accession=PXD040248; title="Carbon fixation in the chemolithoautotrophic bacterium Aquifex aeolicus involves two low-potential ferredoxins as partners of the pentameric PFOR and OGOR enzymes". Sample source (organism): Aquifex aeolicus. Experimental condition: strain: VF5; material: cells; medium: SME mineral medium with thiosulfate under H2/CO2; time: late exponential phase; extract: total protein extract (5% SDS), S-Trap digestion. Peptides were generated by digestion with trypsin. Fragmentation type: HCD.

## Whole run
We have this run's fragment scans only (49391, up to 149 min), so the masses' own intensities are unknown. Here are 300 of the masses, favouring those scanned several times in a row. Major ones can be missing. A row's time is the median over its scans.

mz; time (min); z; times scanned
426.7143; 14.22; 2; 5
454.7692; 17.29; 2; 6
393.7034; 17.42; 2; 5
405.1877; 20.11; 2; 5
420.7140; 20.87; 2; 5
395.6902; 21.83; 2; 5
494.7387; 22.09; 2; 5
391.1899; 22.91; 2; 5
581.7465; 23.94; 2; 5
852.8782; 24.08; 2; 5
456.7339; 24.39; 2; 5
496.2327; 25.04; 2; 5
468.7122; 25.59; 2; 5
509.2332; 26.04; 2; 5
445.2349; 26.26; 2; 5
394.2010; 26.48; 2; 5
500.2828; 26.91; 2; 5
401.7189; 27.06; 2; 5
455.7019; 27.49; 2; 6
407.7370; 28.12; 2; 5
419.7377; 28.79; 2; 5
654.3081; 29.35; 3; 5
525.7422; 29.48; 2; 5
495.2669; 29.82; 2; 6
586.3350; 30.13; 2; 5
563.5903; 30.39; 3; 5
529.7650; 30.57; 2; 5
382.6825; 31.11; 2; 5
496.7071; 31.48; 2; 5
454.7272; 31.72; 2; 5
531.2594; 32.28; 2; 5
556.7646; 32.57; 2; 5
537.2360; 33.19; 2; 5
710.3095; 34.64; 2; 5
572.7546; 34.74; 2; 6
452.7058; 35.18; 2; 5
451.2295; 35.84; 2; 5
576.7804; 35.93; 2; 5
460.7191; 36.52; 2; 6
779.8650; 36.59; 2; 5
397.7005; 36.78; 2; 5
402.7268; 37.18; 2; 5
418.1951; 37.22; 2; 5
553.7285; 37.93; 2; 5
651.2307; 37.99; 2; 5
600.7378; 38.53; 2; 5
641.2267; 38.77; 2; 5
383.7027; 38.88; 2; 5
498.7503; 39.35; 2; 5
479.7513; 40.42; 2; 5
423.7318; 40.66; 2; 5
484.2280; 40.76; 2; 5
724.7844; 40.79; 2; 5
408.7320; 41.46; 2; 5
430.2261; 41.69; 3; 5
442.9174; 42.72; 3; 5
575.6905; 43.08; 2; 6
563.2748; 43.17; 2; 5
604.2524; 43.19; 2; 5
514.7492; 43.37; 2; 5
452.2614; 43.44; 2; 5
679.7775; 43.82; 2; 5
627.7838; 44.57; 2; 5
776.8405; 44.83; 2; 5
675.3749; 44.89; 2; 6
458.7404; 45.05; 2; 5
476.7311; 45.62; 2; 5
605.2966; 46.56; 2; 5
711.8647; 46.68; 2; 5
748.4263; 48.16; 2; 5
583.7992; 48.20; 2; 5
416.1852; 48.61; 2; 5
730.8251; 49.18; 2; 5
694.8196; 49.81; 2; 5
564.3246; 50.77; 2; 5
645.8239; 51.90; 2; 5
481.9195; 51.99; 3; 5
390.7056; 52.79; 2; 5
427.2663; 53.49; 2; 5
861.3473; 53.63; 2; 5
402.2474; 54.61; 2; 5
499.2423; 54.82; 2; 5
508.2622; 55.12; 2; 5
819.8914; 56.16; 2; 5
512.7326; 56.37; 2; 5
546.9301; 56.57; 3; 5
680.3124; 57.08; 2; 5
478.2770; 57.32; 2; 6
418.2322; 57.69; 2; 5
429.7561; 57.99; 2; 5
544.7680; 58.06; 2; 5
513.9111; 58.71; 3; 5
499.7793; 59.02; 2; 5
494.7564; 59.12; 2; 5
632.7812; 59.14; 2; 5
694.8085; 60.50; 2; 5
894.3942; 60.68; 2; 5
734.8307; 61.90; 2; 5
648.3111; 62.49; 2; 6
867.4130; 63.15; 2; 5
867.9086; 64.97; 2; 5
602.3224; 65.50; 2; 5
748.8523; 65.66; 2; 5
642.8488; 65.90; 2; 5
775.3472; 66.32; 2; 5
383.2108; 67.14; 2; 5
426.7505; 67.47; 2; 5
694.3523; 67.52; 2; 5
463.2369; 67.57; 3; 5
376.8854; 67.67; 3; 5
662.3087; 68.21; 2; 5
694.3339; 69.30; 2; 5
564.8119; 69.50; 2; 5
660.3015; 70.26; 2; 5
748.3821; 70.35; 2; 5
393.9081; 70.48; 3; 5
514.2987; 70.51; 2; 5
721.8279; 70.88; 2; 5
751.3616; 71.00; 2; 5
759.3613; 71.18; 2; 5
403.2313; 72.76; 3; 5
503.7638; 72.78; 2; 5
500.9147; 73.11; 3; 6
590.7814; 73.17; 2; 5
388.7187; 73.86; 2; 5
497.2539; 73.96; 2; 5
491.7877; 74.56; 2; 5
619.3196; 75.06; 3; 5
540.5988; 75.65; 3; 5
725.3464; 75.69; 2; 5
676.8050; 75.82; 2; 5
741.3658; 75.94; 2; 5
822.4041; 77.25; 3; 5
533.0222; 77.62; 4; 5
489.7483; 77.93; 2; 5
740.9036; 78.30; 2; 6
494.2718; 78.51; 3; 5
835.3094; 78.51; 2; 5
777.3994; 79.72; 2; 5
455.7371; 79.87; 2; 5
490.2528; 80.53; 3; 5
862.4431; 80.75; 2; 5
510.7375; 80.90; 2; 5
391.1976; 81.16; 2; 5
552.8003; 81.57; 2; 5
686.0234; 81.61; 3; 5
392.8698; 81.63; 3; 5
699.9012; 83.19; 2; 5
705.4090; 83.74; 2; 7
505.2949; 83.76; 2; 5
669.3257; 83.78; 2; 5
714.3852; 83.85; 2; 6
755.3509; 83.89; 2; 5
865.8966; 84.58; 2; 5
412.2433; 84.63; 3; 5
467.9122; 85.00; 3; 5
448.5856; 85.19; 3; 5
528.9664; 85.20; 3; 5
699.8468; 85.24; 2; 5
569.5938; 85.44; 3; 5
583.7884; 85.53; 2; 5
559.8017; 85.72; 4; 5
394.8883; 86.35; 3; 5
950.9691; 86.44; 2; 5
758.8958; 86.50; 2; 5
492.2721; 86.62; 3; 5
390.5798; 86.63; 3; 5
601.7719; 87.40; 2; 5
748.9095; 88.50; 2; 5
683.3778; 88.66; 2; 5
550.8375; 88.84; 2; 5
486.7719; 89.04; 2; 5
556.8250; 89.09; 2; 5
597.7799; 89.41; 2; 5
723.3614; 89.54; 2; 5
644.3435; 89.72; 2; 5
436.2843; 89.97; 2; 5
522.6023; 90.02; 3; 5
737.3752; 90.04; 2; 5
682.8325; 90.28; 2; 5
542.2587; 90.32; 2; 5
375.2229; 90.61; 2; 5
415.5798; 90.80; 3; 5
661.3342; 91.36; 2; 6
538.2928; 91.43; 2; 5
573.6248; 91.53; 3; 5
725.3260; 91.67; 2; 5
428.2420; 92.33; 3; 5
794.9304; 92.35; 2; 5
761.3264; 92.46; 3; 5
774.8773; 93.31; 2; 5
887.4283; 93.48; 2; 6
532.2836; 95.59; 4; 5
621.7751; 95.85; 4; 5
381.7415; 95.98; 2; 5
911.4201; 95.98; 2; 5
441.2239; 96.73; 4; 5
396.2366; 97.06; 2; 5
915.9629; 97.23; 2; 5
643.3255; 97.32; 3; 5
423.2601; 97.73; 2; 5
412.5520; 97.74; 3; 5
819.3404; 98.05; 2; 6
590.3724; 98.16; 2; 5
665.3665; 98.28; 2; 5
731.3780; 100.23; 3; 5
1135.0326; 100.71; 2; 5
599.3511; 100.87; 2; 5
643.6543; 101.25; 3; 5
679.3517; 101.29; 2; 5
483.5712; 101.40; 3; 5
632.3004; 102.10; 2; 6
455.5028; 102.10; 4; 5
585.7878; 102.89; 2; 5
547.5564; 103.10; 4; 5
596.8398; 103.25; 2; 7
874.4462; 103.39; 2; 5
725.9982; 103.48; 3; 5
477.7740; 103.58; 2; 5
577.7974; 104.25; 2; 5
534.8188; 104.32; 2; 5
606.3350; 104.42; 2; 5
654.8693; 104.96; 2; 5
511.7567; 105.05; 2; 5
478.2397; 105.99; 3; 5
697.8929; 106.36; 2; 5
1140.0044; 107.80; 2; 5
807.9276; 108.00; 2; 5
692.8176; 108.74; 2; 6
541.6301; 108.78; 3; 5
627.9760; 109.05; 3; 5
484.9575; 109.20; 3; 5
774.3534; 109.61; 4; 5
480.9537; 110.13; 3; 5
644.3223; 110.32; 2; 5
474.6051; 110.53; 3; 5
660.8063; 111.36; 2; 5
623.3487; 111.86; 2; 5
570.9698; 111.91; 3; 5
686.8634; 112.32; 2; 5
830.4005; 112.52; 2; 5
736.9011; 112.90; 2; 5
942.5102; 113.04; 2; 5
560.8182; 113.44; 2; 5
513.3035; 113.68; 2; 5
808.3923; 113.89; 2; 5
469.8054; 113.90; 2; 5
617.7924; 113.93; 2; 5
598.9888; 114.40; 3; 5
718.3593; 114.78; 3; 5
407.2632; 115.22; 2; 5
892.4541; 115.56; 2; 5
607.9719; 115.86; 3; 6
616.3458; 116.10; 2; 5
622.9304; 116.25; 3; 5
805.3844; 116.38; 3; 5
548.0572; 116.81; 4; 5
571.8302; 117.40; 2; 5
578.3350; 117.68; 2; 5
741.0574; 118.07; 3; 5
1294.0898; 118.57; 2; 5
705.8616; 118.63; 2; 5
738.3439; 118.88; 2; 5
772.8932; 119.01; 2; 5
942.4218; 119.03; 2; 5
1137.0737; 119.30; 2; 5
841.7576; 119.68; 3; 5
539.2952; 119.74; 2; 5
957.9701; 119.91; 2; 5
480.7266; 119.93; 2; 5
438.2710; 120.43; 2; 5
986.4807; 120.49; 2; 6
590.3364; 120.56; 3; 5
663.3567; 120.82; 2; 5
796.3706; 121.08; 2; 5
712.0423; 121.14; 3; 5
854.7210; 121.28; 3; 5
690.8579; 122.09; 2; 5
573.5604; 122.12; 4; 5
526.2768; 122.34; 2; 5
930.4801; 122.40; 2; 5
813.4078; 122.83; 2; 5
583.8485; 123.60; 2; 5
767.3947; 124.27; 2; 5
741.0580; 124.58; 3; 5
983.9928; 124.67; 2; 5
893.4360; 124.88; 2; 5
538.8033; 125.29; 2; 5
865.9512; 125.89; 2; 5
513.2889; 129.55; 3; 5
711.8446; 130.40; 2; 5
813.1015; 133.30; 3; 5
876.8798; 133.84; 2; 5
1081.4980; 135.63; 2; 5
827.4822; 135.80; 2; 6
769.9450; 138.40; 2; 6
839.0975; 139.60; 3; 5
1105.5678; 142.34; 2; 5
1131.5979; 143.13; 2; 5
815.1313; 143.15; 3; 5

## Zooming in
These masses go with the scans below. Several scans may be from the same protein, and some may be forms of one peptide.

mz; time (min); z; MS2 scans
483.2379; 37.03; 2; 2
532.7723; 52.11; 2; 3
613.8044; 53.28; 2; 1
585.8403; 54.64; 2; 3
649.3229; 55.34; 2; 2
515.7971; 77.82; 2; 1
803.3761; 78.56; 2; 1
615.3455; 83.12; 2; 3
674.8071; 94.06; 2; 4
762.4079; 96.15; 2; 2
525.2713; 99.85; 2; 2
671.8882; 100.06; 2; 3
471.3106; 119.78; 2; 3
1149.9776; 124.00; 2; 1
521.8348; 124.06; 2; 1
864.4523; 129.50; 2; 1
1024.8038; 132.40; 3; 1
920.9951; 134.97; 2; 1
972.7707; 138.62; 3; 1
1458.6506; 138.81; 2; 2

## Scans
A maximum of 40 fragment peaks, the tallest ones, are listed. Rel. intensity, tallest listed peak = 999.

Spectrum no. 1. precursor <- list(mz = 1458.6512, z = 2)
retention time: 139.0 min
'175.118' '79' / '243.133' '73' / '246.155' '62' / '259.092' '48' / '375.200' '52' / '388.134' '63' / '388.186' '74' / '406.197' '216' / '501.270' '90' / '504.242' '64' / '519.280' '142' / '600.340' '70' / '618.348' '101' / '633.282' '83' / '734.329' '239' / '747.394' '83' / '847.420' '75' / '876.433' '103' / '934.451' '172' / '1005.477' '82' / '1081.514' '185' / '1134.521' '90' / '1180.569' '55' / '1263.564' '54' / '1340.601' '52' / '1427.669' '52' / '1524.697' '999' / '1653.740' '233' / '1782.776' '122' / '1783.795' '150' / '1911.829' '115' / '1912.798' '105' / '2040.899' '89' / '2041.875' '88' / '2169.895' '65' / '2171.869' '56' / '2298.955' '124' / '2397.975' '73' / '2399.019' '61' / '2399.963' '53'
Peptide call: ELYLVEEEEEEPSC[+57.0215]VFSLTEEEAR
Match probability: 0.99
From: RCK C-terminal domain-containing protein (aq_2028, O67822)
Fragment matches:
- y1, 175.118
- b2, 243.133
- y2, 246.155
- int. EE, 259.092
- y3, 375.200
- int. EEE, 388.134
- b3-H2O, 388.186
- b3, 406.197
- b4-H2O, 501.270
- y4, 504.242
- b4, 519.280
- b5-H2O, 600.340
- b5, 618.348
- y5, 633.282
- y6, 734.329
- b6, 747.394
- y7, 847.420
- b7, 876.433
- y8, 934.451
- b8, 1005.477
- y9, 1081.514
- b9, 1134.521
- y10, 1180.569
- b10, 1263.564
- y11, 1340.601
- y12, 1427.669
- y13, 1524.697
- y14, 1653.740
- y15, 1782.776
- y16, 1911.829
- y17, 2040.899
- y18, 2169.895
- y19, 2298.955

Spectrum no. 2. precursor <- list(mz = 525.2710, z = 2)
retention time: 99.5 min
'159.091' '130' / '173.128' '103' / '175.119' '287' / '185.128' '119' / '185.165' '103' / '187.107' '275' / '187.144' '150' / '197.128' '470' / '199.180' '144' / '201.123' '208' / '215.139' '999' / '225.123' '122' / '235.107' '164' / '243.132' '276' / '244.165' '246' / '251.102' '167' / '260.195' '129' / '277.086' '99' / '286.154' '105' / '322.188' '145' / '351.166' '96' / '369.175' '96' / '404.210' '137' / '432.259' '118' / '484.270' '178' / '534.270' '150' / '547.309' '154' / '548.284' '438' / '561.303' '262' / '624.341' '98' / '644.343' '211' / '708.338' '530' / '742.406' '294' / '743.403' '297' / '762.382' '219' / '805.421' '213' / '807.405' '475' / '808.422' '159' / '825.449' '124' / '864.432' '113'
Peptide call: EIVM[+15.9949]EWVK
Match probability: 0.99
From: RCK C-terminal domain-containing protein (aq_2028, O67822)
Fragment matches:
- immonium W, 159.091
- a2, 215.139
- b2-H2O, 225.123
- b2, 243.132
- y6++, 404.210
- y3, 432.259
- y4, 561.303
- y5-CH4SO, 644.343
- y5, 708.338
- y6-CH4SO, 743.403
- y6, 807.405

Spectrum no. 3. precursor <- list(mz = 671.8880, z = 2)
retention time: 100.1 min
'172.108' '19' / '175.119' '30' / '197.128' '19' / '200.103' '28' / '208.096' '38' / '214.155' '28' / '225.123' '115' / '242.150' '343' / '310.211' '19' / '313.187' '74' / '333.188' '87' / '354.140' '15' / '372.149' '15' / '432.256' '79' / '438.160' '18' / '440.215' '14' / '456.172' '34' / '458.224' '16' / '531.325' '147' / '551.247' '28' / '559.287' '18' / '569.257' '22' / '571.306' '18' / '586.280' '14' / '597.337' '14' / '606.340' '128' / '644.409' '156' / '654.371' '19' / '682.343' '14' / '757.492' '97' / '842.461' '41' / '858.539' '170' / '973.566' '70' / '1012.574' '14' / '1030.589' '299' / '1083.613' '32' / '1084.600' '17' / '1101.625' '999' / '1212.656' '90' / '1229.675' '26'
Peptide call: IQAGDTLIVVGTR
Match probability: 0.99
From: RCK C-terminal domain-containing protein (aq_2028, O67822)
Fragment matches:
- int. QA-CO, 172.108
- y1, 175.119
- int. QA, 200.103
- a2, 214.155
- b2-NH3, 225.123
- b2, 242.150
- b3, 313.187
- y3, 333.188
- int. QAGD, 372.149
- y4, 432.256
- y5, 531.325
- b6-NH3, 569.257
- b6, 586.280
- y12-H2O++, 606.340
- y6, 644.409
- b7-NH3, 682.343
- y7, 757.492
- y8, 858.539
- y9, 973.566
- y10-H2O, 1012.574
- y10, 1030.589
- y11-H2O, 1083.613
- y11-NH3, 1084.600
- y11, 1101.625
- y12-NH3, 1212.656
- y12, 1229.675

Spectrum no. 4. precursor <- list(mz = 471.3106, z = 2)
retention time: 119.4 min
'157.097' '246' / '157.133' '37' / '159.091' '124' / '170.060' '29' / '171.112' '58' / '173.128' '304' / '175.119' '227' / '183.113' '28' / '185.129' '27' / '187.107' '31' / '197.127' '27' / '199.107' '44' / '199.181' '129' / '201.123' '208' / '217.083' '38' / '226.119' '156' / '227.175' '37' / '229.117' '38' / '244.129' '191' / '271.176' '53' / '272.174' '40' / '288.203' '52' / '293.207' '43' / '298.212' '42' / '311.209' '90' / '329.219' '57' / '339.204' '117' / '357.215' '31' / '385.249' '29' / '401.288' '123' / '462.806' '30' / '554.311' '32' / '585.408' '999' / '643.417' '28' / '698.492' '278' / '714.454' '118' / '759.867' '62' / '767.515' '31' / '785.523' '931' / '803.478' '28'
Peptide call: GVSIIAIIR
Match probability: 0.99
From: RCK C-terminal domain-containing protein (aq_2028, O67822)
Fragment matches:
- b2, 157.097
- int. IA-CO, 157.133
- int. SI-CO, 173.128
- y1, 175.119
- int. SI-H2O, 183.113
- int. IA, 185.129
- int. VS, 187.107
- int. II-CO, 199.181
- int. SI, 201.123
- b3-H2O, 226.119
- int. II, 227.175
- b3, 244.129
- y2-NH3, 271.176
- y2, 288.203
- y5++, 293.207
- int. IIA, 298.212
- a4, 329.219
- b4-H2O, 339.204
- b4, 357.215
- y3, 401.288
- y5, 585.408
- y6, 698.492
- y7, 785.523

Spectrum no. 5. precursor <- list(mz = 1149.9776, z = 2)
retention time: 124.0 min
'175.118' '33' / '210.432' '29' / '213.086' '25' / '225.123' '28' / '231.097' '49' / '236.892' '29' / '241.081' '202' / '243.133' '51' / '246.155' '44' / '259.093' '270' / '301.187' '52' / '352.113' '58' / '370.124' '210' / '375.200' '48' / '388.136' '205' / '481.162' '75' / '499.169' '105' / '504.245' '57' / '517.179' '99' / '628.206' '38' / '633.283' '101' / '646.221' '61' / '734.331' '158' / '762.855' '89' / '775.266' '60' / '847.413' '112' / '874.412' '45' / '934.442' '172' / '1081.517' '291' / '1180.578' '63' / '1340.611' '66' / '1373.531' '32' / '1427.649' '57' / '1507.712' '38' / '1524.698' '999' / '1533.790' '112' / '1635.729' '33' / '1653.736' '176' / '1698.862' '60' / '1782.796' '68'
Relative to scan 1, the neutral mass is about 617.35 Da lighter. Shared peaks include scan 1's y8, y9, y10, y11, y12, y13, y14 and y15. Shifted by that mass: scan 1's b7 to 259.093 (b2 here), b8 to 388.136 (b3 here), b9 to 517.179 (b4 here), b10 to 646.221 (b5 here).
Peptide call: EEEEEEPSC[+57.0215]VFSLTEEEAR
Match probability: 0.99
From: RCK C-terminal domain-containing protein (aq_2028, O67822)
Fragment matches:
- y1, 175.118
- a2, 231.097
- b2-H2O, 241.081
- y2, 246.155
- b2, 259.093
- b3-H2O, 370.124
- y3, 375.200
- b3, 388.136
- b4-H2O, 499.169
- y4, 504.245
- b4, 517.179
- b5-H2O, 628.206
- y5, 633.283
- b5, 646.221
- y6, 734.331
- y13++, 762.855
- b6, 775.266
- y7, 847.413
- y8, 934.442
- y9, 1081.517
- y10, 1180.578
- y11, 1340.611
- y12, 1427.649
- y13, 1524.698
- y14-H2O, 1635.729
- y14, 1653.736
- y15, 1782.796

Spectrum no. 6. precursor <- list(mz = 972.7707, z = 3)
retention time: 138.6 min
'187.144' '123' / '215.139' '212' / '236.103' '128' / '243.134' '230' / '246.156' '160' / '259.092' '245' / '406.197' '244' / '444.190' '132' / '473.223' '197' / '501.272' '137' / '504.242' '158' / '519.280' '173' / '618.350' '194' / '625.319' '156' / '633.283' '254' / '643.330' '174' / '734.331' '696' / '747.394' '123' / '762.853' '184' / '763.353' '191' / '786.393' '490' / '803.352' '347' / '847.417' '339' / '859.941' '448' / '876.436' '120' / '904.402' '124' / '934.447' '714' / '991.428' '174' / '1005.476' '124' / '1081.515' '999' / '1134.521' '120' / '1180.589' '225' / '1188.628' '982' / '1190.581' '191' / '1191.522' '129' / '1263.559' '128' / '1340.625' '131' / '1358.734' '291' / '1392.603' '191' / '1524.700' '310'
The same neutral mass as scan 1, at another charge and at about the same time. The peaks in common include that scan's y5, y6, y7, y8, y9, y10, y11 and y13.
Peptide call: ELYLVEEEEEEPSC[+57.0215]VFSLTEEEAR
Match probability: 0.99
From: RCK C-terminal domain-containing protein (aq_2028, O67822)
Fragment matches:
- a2, 215.139
- b2, 243.134
- y2, 246.156
- int. EE, 259.092
- b3, 406.197
- int. PSC[+57.0215]V, 444.190
- int. LTEE, 473.223
- b4-H2O, 501.272
- y4, 504.242
- b4, 519.280
- b5, 618.350
- y5, 633.283
- y6, 734.331
- b6, 747.394
- y13++, 762.853
- y13++ M+1, 763.353
- y7, 847.417
- b7, 876.436
- y8, 934.447
- b8, 1005.476
- y9, 1081.515
- b9, 1134.521
- y10, 1180.589
- b10, 1263.559
- y11, 1340.625
- b11, 1392.603
- y13, 1524.700

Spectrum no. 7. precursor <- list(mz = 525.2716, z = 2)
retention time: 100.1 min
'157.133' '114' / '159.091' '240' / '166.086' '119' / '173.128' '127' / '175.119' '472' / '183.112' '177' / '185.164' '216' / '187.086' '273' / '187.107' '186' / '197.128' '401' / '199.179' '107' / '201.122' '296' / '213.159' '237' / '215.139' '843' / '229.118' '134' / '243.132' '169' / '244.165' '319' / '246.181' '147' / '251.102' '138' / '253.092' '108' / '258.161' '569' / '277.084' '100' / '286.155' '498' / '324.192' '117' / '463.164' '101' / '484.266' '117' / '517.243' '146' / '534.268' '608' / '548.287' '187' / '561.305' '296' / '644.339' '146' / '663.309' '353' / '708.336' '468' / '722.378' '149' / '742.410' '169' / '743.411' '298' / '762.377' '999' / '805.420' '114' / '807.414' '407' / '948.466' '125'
Same precursor as scan 2. Recurring here: scan 2's b2, y4, y5 and y6.
Peptide call: EIVM[+15.9949]EWVK
Match probability: 0.98
From: RCK C-terminal domain-containing protein (aq_2028, O67822)
Fragment matches:
- immonium W, 159.091
- a2, 215.139
- b2, 243.132
- y2, 246.181
- b3-H2O, 324.192
- int. M[+15.9949]EW, 463.164
- y4, 561.305
- y5-CH4SO, 644.339
- y5, 708.336
- y6-CH4SO, 743.411
- y6, 807.414

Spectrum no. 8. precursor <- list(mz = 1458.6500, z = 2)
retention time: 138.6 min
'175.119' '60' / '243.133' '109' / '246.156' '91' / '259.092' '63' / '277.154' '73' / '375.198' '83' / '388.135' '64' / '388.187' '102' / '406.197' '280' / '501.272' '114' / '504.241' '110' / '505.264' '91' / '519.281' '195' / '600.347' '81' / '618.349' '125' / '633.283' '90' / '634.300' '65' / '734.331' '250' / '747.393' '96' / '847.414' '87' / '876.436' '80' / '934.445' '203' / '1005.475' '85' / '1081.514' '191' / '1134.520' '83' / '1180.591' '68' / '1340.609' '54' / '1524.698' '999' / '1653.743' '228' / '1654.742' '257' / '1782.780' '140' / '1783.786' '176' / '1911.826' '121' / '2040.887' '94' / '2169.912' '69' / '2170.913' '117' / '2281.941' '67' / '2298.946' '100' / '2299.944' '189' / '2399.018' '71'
The same precursor as scan 1 and at about the same time. Shared peaks include that scan's y10, y11, y13, y14, y15, y16, y18 and y19.
Peptide call: ELYLVEEEEEEPSC[+57.0215]VFSLTEEEAR
Match probability: 0.99
From: RCK C-terminal domain-containing protein (aq_2028, O67822)
Fragment matches:
- y1, 175.119
- b2, 243.133
- y2, 246.156
- int. EE, 259.092
- int. LY, 277.154
- y3, 375.198
- int. EEE, 388.135
- b3-H2O, 388.187
- b3, 406.197
- b4-H2O, 501.272
- y4, 504.241
- int. YLVE, 505.264
- b4, 519.281
- b5, 618.349
- y5, 633.283
- y6, 734.331
- b6, 747.393
- y7, 847.414
- b7, 876.436
- y8, 934.445
- b8, 1005.475
- y9, 1081.514
- b9, 1134.520
- y10, 1180.591
- y11, 1340.609
- y13, 1524.698
- y14, 1653.743
- y14 M+1, 1654.742
- y15, 1782.780
- y15 M+1, 1783.786
- y16, 1911.826
- y18, 2169.912
- y18 M+1, 2170.913
- y19-NH3, 2281.941
- y19, 2298.946
- y19 M+1, 2299.944

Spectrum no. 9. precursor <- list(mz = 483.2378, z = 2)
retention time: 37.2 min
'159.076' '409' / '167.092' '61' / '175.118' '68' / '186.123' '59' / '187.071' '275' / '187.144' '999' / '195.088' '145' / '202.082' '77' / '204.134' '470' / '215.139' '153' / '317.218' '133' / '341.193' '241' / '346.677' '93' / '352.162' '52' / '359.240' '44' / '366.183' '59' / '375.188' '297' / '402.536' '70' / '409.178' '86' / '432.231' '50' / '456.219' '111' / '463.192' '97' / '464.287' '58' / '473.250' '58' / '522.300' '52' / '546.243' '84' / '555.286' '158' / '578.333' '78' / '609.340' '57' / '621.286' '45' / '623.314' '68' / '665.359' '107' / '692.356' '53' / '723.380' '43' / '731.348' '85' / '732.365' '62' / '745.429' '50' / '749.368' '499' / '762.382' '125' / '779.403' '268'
Peptide call: GENSNFIGK
Match probability: 0.99
From: RCK C-terminal domain-containing protein (aq_2028, O67822)
Fragment matches:
- a2, 159.076
- y2-H2O, 186.123
- b2, 187.071
- y2, 204.134
- y3, 317.218
- int. NSNF, 463.192
- y4, 464.287
- y5, 578.333
- y6, 665.359
- y7-NH3, 762.382
- y7, 779.403

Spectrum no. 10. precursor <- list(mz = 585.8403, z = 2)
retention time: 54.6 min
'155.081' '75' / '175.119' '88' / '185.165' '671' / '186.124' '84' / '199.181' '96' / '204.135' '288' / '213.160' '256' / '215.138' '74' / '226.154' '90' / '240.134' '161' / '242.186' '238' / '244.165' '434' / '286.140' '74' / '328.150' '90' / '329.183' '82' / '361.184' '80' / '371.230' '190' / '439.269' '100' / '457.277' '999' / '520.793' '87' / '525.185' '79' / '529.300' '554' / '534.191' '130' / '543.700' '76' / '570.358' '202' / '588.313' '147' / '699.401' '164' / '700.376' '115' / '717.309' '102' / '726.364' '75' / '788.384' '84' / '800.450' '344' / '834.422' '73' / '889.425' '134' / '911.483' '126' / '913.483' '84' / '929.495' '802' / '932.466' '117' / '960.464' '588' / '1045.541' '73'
Peptide call: IKETELPGVGK
Match probability: 0.99
From: RCK C-terminal domain-containing protein (aq_2028, O67822)
Fragment matches:
- int. PG, 155.081
- y2-H2O, 186.124
- y2, 204.135
- b2, 242.186
- b3, 371.230
- y5, 457.277
- y10-NH3++, 520.793
- y10++, 529.300
- y6, 570.358
- y7, 699.401
- y8, 800.450
- y9-H2O, 911.483
- y9, 929.495

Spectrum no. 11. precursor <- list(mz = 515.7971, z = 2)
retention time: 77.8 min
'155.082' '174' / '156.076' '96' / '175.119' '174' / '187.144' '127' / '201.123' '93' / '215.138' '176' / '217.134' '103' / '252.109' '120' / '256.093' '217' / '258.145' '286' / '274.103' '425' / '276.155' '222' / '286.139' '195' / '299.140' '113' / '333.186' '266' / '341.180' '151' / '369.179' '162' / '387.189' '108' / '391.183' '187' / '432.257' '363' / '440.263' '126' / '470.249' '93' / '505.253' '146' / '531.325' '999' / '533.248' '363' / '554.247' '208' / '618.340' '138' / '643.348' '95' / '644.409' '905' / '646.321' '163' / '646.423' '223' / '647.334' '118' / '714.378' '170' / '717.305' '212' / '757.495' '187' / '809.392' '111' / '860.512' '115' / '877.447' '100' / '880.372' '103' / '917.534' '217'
Relative to scan 3, the neutral mass is about 312.18 Da lighter. Recurring here: that scan's y1, y3, y4, y5, y6 and y7. Shifted by that mass: that scan's b6 to 274.103 (b3 here).
Peptide call: GDTLIVVGTR
Match probability: 0.99
From: RCK C-terminal domain-containing protein (aq_2028, O67822)
Fragment matches:
- y1, 175.119
- int. TL-CO, 187.144
- int. TL, 215.138
- b3-H2O, 256.093
- int. VGT, 258.145
- b3, 274.103
- y3, 333.186
- b4-H2O, 369.179
- b4, 387.189
- y4, 432.257
- y5, 531.325
- y6, 644.409
- y7, 757.495

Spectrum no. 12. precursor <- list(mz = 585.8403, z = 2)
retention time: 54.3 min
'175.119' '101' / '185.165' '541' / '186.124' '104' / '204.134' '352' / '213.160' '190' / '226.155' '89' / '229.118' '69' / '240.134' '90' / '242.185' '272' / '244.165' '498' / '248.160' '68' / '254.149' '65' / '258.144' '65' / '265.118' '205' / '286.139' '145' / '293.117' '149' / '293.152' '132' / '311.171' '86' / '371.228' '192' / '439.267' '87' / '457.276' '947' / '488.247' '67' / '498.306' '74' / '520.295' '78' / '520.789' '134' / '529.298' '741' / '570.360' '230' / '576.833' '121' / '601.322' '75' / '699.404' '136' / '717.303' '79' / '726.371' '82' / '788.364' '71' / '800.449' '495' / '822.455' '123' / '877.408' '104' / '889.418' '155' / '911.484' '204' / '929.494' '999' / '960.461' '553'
The same precursor as scan 10 and at about the same time. Recurring here: scan 10's b3, y2, y5, y6, y7, y8, y9 and y10++.
Peptide call: IKETELPGVGK
Match probability: 0.99
From: RCK C-terminal domain-containing protein (aq_2028, O67822)
Fragment matches:
- y2-H2O, 186.124
- y2, 204.134
- int. KE-H2O, 240.134
- b2, 242.185
- int. PGV, 254.149
- int. KE, 258.144
- int. PGVG, 311.171
- b3, 371.228
- y5, 457.276
- y10-H2O++, 520.295
- y10-NH3++, 520.789
- y10++, 529.298
- y6, 570.360
- precursor-H2O++, 576.833
- b5, 601.322
- y7, 699.404
- y8, 800.449
- y9-H2O, 911.484
- y9, 929.494

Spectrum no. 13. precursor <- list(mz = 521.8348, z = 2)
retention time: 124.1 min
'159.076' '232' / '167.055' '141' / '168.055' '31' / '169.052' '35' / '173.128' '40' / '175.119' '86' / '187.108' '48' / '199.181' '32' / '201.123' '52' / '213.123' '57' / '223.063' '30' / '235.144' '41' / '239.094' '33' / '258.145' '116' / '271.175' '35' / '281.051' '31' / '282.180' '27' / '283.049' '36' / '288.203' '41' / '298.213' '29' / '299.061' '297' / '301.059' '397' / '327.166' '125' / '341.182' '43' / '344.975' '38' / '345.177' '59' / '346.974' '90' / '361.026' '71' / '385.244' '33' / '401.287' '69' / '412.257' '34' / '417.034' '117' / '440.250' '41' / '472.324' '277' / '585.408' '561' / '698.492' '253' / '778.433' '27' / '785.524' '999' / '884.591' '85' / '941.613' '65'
Compared with scan 4, this peptide measures about 101.05 Da heavier. Recurring here: scan 4's y1, y2, y3, y5, y6 and y7. Shifted by that mass: scan 4's b2 to 258.145 (b3 here), b3 to 345.177 (b4 here).
Peptide call: TGVSIIAIIR
Match probability: 0.99
From: RCK C-terminal domain-containing protein (aq_2028, O67822)
Fragment matches:
- b2, 159.076
- int. SI-CO, 173.128
- y1, 175.119
- int. VS, 187.108
- int. SI, 201.123
- b3, 258.145
- y2-NH3, 271.175
- y2, 288.203
- int. IIA, 298.213
- b4-H2O, 327.166
- b4, 345.177
- int. SIIA, 385.244
- y3, 401.287
- b5-H2O, 440.250
- y4, 472.324
- y5, 585.408
- y6, 698.492
- y7, 785.524
- y8, 884.591
- y9, 941.613

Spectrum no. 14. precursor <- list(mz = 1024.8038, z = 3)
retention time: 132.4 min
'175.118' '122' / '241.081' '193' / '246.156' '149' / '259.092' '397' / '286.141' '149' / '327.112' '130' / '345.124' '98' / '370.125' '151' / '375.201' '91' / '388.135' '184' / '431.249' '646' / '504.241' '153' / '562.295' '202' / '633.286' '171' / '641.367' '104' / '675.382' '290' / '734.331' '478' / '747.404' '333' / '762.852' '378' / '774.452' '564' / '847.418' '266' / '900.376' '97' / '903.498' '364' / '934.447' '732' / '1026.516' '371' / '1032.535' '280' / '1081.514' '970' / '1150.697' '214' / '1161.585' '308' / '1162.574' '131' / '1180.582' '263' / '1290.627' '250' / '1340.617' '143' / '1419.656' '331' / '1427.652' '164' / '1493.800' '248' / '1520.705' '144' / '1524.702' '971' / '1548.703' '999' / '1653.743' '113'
Relative to scan 6, this peptide measures about 156.10 Da heavier. Shared peaks include that scan's y6, y7, y8, y9, y10, y11, y13 and y13++. Shifted by that mass: scan 6's b3 to 562.295 (b4 here), b4 to 675.382 (b5 here), b5 to 774.452 (b6 here), b6 to 903.498 (b7 here), b7 to 1032.535 (b8 here).
Peptide call: RELYLVEEEEEEPSC[+57.0215]VFSLTEEEAR
Match probability: 0.99
From: RCK C-terminal domain-containing protein (aq_2028, O67822)
Fragment matches:
- y1, 175.118
- int. EE-H2O, 241.081
- y2, 246.156
- int. EE, 259.092
- int. PSC[+57.0215]-H2O, 327.112
- int. PSC[+57.0215], 345.124
- int. EEE-H2O, 370.125
- y3, 375.201
- int. EEE, 388.135
- y4, 504.241
- b4, 562.295
- y5, 633.286
- b5, 675.382
- y6, 734.331
- y13++, 762.852
- b6, 774.452
- y7, 847.418
- b7, 903.498
- y8, 934.447
- b8, 1032.535
- y9, 1081.514
- b9, 1161.585
- y10-H2O, 1162.574
- y10, 1180.582
- b10, 1290.627
- y11, 1340.617
- b11, 1419.656
- y12, 1427.652
- a12, 1520.705
- y13, 1524.702
- b12, 1548.703
- y14, 1653.743

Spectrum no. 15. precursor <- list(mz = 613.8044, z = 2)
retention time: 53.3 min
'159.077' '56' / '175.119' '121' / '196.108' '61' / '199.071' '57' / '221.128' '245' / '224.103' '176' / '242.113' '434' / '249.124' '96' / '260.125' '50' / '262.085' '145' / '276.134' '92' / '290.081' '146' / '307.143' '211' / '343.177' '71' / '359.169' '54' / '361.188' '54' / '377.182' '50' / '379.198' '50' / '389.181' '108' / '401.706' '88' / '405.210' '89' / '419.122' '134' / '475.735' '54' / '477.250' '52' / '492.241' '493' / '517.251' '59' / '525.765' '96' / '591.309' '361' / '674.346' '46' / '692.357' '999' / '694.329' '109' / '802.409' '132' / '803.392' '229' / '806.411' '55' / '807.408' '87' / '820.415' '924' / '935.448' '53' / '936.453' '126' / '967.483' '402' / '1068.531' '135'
Peptide call: GTTFQTVSTER
Match probability: 0.99
From: RCK C-terminal domain-containing protein (aq_2028, O67822)
Fragment matches:
- b2, 159.077
- y1, 175.119
- int. TF-CO, 221.128
- b3-H2O, 242.113
- int. TF, 249.124
- b3, 260.125
- int. FQ, 276.134
- int. TFQ-H2O, 359.169
- int. TFQ, 377.182
- b4-H2O, 389.181
- y7-H2O++, 401.706
- y3, 405.210
- y8-NH3++, 475.735
- y4, 492.241
- y9-H2O++, 525.765
- y5, 591.309
- y6-H2O, 674.346
- y6, 692.357
- y7-H2O, 802.409
- y7-NH3, 803.392
- y7, 820.415
- y8, 967.483
- y9, 1068.531

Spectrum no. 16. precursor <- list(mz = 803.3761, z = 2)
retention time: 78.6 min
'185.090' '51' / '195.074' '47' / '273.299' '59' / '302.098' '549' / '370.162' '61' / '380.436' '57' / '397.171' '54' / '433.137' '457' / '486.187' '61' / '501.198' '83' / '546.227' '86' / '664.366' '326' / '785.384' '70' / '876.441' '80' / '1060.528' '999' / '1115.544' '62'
Peptide call: DGEMIPSPDPYKEK
Match probability: 0.90
From: RCK C-terminal domain-containing protein (aq_2028, O67822)
Fragment matches:
- int. PS, 185.090
- b3, 302.098
- int. PSPD, 397.171
- b4, 433.137
- b5, 546.227
- y5, 664.366
- y7, 876.441
- y9, 1060.528

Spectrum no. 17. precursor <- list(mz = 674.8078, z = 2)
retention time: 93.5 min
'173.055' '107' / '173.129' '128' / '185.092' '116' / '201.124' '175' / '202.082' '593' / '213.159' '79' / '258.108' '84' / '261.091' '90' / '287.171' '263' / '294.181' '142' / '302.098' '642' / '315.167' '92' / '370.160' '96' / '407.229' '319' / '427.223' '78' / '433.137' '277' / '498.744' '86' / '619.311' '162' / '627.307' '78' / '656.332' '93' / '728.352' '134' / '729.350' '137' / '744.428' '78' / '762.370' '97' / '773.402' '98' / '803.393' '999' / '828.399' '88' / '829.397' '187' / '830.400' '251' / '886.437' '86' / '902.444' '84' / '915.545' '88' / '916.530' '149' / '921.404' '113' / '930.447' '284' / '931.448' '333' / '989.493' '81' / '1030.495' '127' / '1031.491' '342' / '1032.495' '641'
Against scan 16, this peptide measures about 257.14 Da lighter. Shared peaks include scan 16's b3 and b4. Shifted by that mass: that scan's y5 to 407.229 (y3 here), y7 to 619.311 (y5 here), y9 to 803.393 (y7 here).
Peptide call: DGEMIPSPDPYK
Match probability: 0.99
From: RCK C-terminal domain-containing protein (aq_2028, O67822)
Fragment matches:
- b2, 173.055
- b3, 302.098
- y3, 407.229
- b4, 433.137
- y5, 619.311
- y7, 803.393
- y9-NH3, 1030.495

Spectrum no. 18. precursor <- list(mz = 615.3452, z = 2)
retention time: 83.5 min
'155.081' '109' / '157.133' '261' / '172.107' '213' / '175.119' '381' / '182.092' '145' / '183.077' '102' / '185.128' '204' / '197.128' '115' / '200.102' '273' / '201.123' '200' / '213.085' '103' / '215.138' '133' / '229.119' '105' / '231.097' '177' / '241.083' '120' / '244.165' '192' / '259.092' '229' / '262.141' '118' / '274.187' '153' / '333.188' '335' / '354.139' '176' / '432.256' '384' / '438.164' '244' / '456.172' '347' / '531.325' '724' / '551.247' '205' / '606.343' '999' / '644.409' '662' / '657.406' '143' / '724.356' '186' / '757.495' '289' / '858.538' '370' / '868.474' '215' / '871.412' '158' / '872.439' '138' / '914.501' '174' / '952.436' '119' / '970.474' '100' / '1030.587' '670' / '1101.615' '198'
Relative to scan 3, this peptide measures about 113.09 Da lighter. The peaks in common include that scan's y3, y4, y5, y6, y7, y8, y10 and y11. Moved by the same mass: scan 3's b3 to 200.102 (b2 here).
Peptide call: QAGDTLIVVGTR
Match probability: 0.99
From: RCK C-terminal domain-containing protein (aq_2028, O67822)
Fragment matches:
- a2, 172.107
- y1, 175.119
- b2-H2O, 182.092
- b2-NH3, 183.077
- int. TL-H2O, 197.128
- b2, 200.102
- int. TL, 215.138
- y3, 333.188
- b4-H2O, 354.139
- y4, 432.256
- b5-NH3, 456.172
- y5, 531.325
- precursor-H2O++, 606.343
- y6, 644.409
- y7, 757.495
- y8, 858.538
- y10, 1030.587
- y11, 1101.615

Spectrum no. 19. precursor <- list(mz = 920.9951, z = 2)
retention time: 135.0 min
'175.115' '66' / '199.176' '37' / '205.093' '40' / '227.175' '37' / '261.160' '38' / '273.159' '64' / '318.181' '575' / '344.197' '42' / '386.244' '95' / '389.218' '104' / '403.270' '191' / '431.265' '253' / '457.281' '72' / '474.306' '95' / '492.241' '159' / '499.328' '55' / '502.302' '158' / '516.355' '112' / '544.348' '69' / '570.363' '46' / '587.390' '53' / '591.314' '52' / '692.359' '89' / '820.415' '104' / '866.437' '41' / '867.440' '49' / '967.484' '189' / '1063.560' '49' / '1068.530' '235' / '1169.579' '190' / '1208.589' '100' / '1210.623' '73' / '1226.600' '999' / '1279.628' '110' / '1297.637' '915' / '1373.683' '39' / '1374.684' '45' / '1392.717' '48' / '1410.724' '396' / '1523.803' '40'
Relative to scan 15, the neutral mass is about 614.38 Da heavier. The peaks in common include scan 15's y4, y5, y6, y7, y8 and y9.
Peptide call: LGFLLAGTTFQTVSTER
Match probability: 0.99
From: RCK C-terminal domain-containing protein (aq_2028, O67822)
Fragment matches:
- int. LL, 227.175
- int. FL, 261.160
- b3, 318.181
- a4, 403.270
- b4, 431.265
- y4, 492.241
- a5, 516.355
- b5, 544.348
- y5, 591.314
- y6, 692.359
- y7, 820.415
- y8, 967.484
- y9, 1068.530
- y10, 1169.579
- y11-H2O, 1208.589
- y11, 1226.600
- y12-H2O, 1279.628
- y12, 1297.637
- y13-H2O, 1392.717
- y13, 1410.724
- y14, 1523.803

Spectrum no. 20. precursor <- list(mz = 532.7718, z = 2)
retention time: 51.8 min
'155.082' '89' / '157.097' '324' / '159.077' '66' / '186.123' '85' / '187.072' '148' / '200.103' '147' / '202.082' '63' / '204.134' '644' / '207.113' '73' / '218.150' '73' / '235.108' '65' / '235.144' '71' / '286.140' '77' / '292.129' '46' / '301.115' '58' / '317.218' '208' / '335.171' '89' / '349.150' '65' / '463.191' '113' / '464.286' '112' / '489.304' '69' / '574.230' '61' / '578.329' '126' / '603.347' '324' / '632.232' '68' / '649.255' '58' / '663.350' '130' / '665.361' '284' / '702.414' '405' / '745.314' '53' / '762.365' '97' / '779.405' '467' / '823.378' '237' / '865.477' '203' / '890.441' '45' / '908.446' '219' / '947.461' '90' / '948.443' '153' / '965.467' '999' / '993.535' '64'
Compared with scan 9, this peptide measures about 99.07 Da heavier. Shared peaks include that scan's y2, y3, y4, y5, y6 and y7. Shifted by that mass: that scan's b2 to 286.140 (b3 here).
Peptide call: VGENSNFIGK
Match probability: 0.99
From: RCK C-terminal domain-containing protein (aq_2028, O67822)
Fragment matches:
- b2, 157.097
- int. GE-CO, 159.077
- y2-H2O, 186.123
- int. GE, 187.072
- int. NS, 202.082
- y2, 204.134
- b3, 286.140
- int. GEN, 301.115
- y3, 317.218
- int. SNF, 349.150
- int. NSNF, 463.191
- y4, 464.286
- y5, 578.329
- y6, 665.361
- y7, 779.405
- y8-H2O, 890.441
- y8, 908.446
- y9-H2O, 947.461
- y9-NH3, 948.443
- y9, 965.467

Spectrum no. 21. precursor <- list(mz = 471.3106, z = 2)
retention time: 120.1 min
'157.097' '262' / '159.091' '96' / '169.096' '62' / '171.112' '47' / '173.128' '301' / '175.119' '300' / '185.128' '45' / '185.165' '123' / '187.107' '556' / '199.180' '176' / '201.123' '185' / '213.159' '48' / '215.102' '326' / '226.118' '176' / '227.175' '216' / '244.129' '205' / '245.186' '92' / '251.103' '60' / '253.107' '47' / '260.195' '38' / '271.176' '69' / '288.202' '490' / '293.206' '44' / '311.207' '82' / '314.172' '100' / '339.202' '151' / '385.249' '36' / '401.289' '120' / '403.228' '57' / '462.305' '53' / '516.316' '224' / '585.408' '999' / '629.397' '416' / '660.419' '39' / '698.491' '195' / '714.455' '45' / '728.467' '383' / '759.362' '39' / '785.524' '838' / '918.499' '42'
Same precursor as scan 4. Recurring here: scan 4's b3, y1, y2, y3, y5, y5++, y6 and y7.
Peptide call: GVSIIAIIR
Match probability: 0.99
From: RCK C-terminal domain-containing protein (aq_2028, O67822)
Fragment matches:
- b2, 157.097
- int. VS-H2O, 169.096
- int. SI-CO, 173.128
- y1, 175.119
- int. IA, 185.128
- int. VS, 187.107
- int. II-CO, 199.180
- int. SI, 201.123
- b3-H2O, 226.118
- int. II, 227.175
- b3, 244.129
- y2-NH3, 271.176
- y2, 288.202
- y5++, 293.206
- b4-H2O, 339.202
- y3, 401.289
- precursor-H2O++, 462.305
- y5, 585.408
- y6, 698.491
- y7, 785.524

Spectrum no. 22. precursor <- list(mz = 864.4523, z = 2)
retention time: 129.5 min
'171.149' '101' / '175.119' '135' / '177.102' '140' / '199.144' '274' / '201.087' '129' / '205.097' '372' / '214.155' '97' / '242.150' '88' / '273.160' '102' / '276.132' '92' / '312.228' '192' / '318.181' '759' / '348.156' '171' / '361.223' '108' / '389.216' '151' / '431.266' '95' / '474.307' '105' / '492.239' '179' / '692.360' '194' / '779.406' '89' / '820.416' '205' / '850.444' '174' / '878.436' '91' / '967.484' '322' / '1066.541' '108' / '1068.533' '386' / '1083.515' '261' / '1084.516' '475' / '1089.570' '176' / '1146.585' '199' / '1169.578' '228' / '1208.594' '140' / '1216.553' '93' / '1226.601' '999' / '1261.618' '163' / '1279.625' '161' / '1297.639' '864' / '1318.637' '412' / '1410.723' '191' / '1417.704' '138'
Against scan 19, this peptide measures about 113.09 Da lighter. The peaks in common include scan 19's y6, y7, y8, y9, y10, y11, y12 and y13. Shifted by that mass: that scan's b3 to 205.097 (b2 here), b4 to 318.181 (b3 here), b5 to 431.266 (b4 here).
Peptide call: GFLLAGTTFQTVSTER
Match probability: 0.99
From: RCK C-terminal domain-containing protein (aq_2028, O67822)
Fragment matches:
- y1, 175.119
- a2, 177.102
- b2, 205.097
- int. LAG, 242.150
- int. FQ, 276.132
- b3, 318.181
- b4, 431.266
- y4, 492.239
- y6, 692.360
- y7, 820.416
- y8, 967.484
- y9, 1068.533
- y10, 1169.578
- y11-H2O, 1208.594
- y11, 1226.601
- y12-H2O, 1279.625
- y12, 1297.639
- y13, 1410.723

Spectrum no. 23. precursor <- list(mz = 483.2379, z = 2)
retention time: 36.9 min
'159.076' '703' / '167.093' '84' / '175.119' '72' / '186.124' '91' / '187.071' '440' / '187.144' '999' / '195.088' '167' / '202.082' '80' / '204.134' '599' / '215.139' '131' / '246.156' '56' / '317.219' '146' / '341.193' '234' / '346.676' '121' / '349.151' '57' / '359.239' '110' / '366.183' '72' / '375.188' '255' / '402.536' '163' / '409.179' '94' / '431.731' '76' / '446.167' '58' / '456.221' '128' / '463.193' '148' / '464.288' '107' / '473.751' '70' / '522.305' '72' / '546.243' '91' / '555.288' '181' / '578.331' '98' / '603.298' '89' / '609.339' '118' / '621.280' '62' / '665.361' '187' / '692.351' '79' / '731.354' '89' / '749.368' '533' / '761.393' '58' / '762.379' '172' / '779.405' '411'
Same precursor as scan 9 and at about the same time. The peaks in common include that scan's b2, y2, y3, y4, y5, y6 and y7.
Peptide call: GENSNFIGK
Match probability: 0.99
From: RCK C-terminal domain-containing protein (aq_2028, O67822)
Fragment matches:
- a2, 159.076
- y2-H2O, 186.124
- b2, 187.071
- y2, 204.134
- y3, 317.219
- int. SNF, 349.151
- int. NSNF, 463.193
- y4, 464.288
- y5, 578.331
- y6, 665.361
- y7-H2O, 761.393
- y7-NH3, 762.379
- y7, 779.405

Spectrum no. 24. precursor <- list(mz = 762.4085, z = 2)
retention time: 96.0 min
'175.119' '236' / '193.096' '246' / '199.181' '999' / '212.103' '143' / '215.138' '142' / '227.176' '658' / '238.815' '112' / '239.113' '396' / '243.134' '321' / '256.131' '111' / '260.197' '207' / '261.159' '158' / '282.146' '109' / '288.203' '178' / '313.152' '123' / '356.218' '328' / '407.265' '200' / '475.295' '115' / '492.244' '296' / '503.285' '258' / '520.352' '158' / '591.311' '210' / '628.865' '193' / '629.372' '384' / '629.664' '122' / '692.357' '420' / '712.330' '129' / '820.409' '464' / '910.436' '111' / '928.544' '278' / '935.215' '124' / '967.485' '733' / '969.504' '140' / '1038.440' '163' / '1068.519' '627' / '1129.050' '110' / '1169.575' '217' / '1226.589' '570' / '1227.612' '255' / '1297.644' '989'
Relative to scan 22, this peptide measures about 204.09 Da lighter. The peaks in common include scan 22's y4, y6, y7, y8, y9, y10, y11 and y12. Moved by the same mass: that scan's b4 to 227.176 (b2 here).
Peptide call: LLAGTTFQTVSTER
Match probability: 0.99
From: RCK C-terminal domain-containing protein (aq_2028, O67822)
Fragment matches:
- y1, 175.119
- a2, 199.181
- b2, 227.176
- y4, 492.244
- y5, 591.311
- y6, 692.357
- y7, 820.409
- y8, 967.485
- y9, 1068.519
- y10, 1169.575
- y11, 1226.589
- y12, 1297.644

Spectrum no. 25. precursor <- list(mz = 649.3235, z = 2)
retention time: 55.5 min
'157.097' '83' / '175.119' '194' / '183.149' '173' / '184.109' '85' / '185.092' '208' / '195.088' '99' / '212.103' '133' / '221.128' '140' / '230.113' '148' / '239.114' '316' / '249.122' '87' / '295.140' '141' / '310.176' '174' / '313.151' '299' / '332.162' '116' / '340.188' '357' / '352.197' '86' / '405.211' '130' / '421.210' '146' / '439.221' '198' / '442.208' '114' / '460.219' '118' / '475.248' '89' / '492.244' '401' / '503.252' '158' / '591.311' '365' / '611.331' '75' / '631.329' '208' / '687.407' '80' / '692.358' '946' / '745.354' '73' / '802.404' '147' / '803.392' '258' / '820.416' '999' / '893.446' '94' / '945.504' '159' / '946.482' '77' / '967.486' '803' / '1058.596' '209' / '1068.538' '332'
Against scan 15, the neutral mass is about 71.04 Da heavier. The peaks in common include that scan's y1, y3, y4, y5, y6, y7, y8 and y9. Shifted by that mass: scan 15's b2 to 230.113 (b3 here).
Peptide call: AGTTFQTVSTER
Match probability: 0.99
From: RCK C-terminal domain-containing protein (aq_2028, O67822)
Fragment matches:
- y1, 175.119
- b3-H2O, 212.103
- int. TF-CO, 221.128
- b3, 230.113
- int. TF, 249.122
- b4-H2O, 313.151
- y3, 405.211
- b5-H2O, 460.219
- y8-H2O++, 475.248
- y4, 492.244
- y5, 591.311
- y6, 692.358
- y7-H2O, 802.404
- y7-NH3, 803.392
- y7, 820.416
- b9, 893.446
- y8, 967.486
- y9, 1068.538

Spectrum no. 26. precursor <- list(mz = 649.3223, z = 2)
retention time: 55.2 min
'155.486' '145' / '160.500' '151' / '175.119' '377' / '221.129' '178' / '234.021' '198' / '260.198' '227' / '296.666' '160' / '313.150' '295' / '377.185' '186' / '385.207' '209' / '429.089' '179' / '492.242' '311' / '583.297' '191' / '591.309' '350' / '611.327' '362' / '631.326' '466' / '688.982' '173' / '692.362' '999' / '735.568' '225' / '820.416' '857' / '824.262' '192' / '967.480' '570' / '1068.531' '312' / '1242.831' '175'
Same precursor as scan 25 and at about the same time. The peaks in common include scan 25's y1, y4, y5, y6, y7, y8 and y9.
Peptide call: AGTTFQTVSTER
Match probability: 0.99
From: RCK C-terminal domain-containing protein (aq_2028, O67822)
Fragment matches:
- y1, 175.119
- b4-H2O, 313.150
- int. TFQ, 377.185
- y4, 492.242
- y5, 591.309
- y6, 692.362
- y7, 820.416
- y8, 967.480
- y9, 1068.531

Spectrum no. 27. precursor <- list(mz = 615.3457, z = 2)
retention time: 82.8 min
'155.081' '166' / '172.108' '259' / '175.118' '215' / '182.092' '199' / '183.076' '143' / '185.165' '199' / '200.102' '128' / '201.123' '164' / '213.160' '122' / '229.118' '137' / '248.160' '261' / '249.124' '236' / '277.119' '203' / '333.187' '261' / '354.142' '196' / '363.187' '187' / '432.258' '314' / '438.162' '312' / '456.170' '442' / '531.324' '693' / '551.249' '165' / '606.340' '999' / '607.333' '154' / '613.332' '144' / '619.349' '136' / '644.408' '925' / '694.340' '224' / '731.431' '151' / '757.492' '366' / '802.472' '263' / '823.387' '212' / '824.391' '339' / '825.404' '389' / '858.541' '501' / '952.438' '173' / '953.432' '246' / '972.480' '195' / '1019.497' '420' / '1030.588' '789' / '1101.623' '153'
The same precursor as scan 18. Shared peaks include scan 18's y3, y4, y5, y6, y7, y8, y10 and y11.
Peptide call: QAGDTLIVVGTR
Match probability: 0.99
From: RCK C-terminal domain-containing protein (aq_2028, O67822)
Fragment matches:
- a2, 172.108
- y1, 175.118
- b2-H2O, 182.092
- b2-NH3, 183.076
- int. IV-CO, 185.165
- b2, 200.102
- int. IV, 213.160
- y3, 333.187
- b4-H2O, 354.142
- y4, 432.258
- b5-NH3, 456.170
- y5, 531.324
- precursor-H2O++, 606.340
- y6, 644.408
- y7, 757.492
- y8, 858.541
- y10, 1030.588
- y11, 1101.623

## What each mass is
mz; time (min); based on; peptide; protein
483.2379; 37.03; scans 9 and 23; GENSNFIGK; RCK C-terminal domain-containing protein (O67822)
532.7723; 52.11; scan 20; VGENSNFIGK; RCK C-terminal domain-containing protein (O67822)
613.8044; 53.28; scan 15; GTTFQTVSTER; RCK C-terminal domain-containing protein (O67822)
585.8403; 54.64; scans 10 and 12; IKETELPGVGK; RCK C-terminal domain-containing protein (O67822)
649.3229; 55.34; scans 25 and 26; AGTTFQTVSTER; RCK C-terminal domain-containing protein (O67822)
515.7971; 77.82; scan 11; GDTLIVVGTR; RCK C-terminal domain-containing protein (O67822)
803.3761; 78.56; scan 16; DGEMIPSPDPYKEK; RCK C-terminal domain-containing protein (O67822)
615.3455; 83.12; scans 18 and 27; QAGDTLIVVGTR; RCK C-terminal domain-containing protein (O67822)
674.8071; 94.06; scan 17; DGEMIPSPDPYK; RCK C-terminal domain-containing protein (O67822)
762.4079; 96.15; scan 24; LLAGTTFQTVSTER; RCK C-terminal domain-containing protein (O67822)
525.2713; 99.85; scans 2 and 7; EIVM[+15.9949]EWVK; RCK C-terminal domain-containing protein (O67822)
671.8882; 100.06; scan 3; IQAGDTLIVVGTR; RCK C-terminal domain-containing protein (O67822)
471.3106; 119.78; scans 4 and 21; GVSIIAIIR; RCK C-terminal domain-containing protein (O67822)
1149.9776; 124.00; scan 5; EEEEEEPSC[+57.0215]VFSLTEEEAR; RCK C-terminal domain-containing protein (O67822)
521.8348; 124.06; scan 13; TGVSIIAIIR; RCK C-terminal domain-containing protein (O67822)
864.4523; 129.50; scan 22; GFLLAGTTFQTVSTER; RCK C-terminal domain-containing protein (O67822)
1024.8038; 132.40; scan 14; RELYLVEEEEEEPSC[+57.0215]VFSLTEEEAR; RCK C-terminal domain-containing protein (O67822)
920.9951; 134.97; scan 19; LGFLLAGTTFQTVSTER; RCK C-terminal domain-containing protein (O67822)
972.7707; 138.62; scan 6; ELYLVEEEEEEPSC[+57.0215]VFSLTEEEAR; RCK C-terminal domain-containing protein (O67822)
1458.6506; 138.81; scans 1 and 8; ELYLVEEEEEEPSC[+57.0215]VFSLTEEEAR; RCK C-terminal domain-containing protein (O67822)

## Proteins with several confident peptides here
- Scans 1, 2, 3, 4, 5, 6, 7, 8, 9, 10, 11, 12, 13, 14, 15, 16, 17, 18, 19, 20, 21, 22, 23, 24, 25, 26 and 27: 19 peptides of RCK C-terminal domain-containing protein (aq_2028, O67822). These scans cover residues 9-19, 41-65, 67-83, 90-107 and 118-154 of its 169 residues.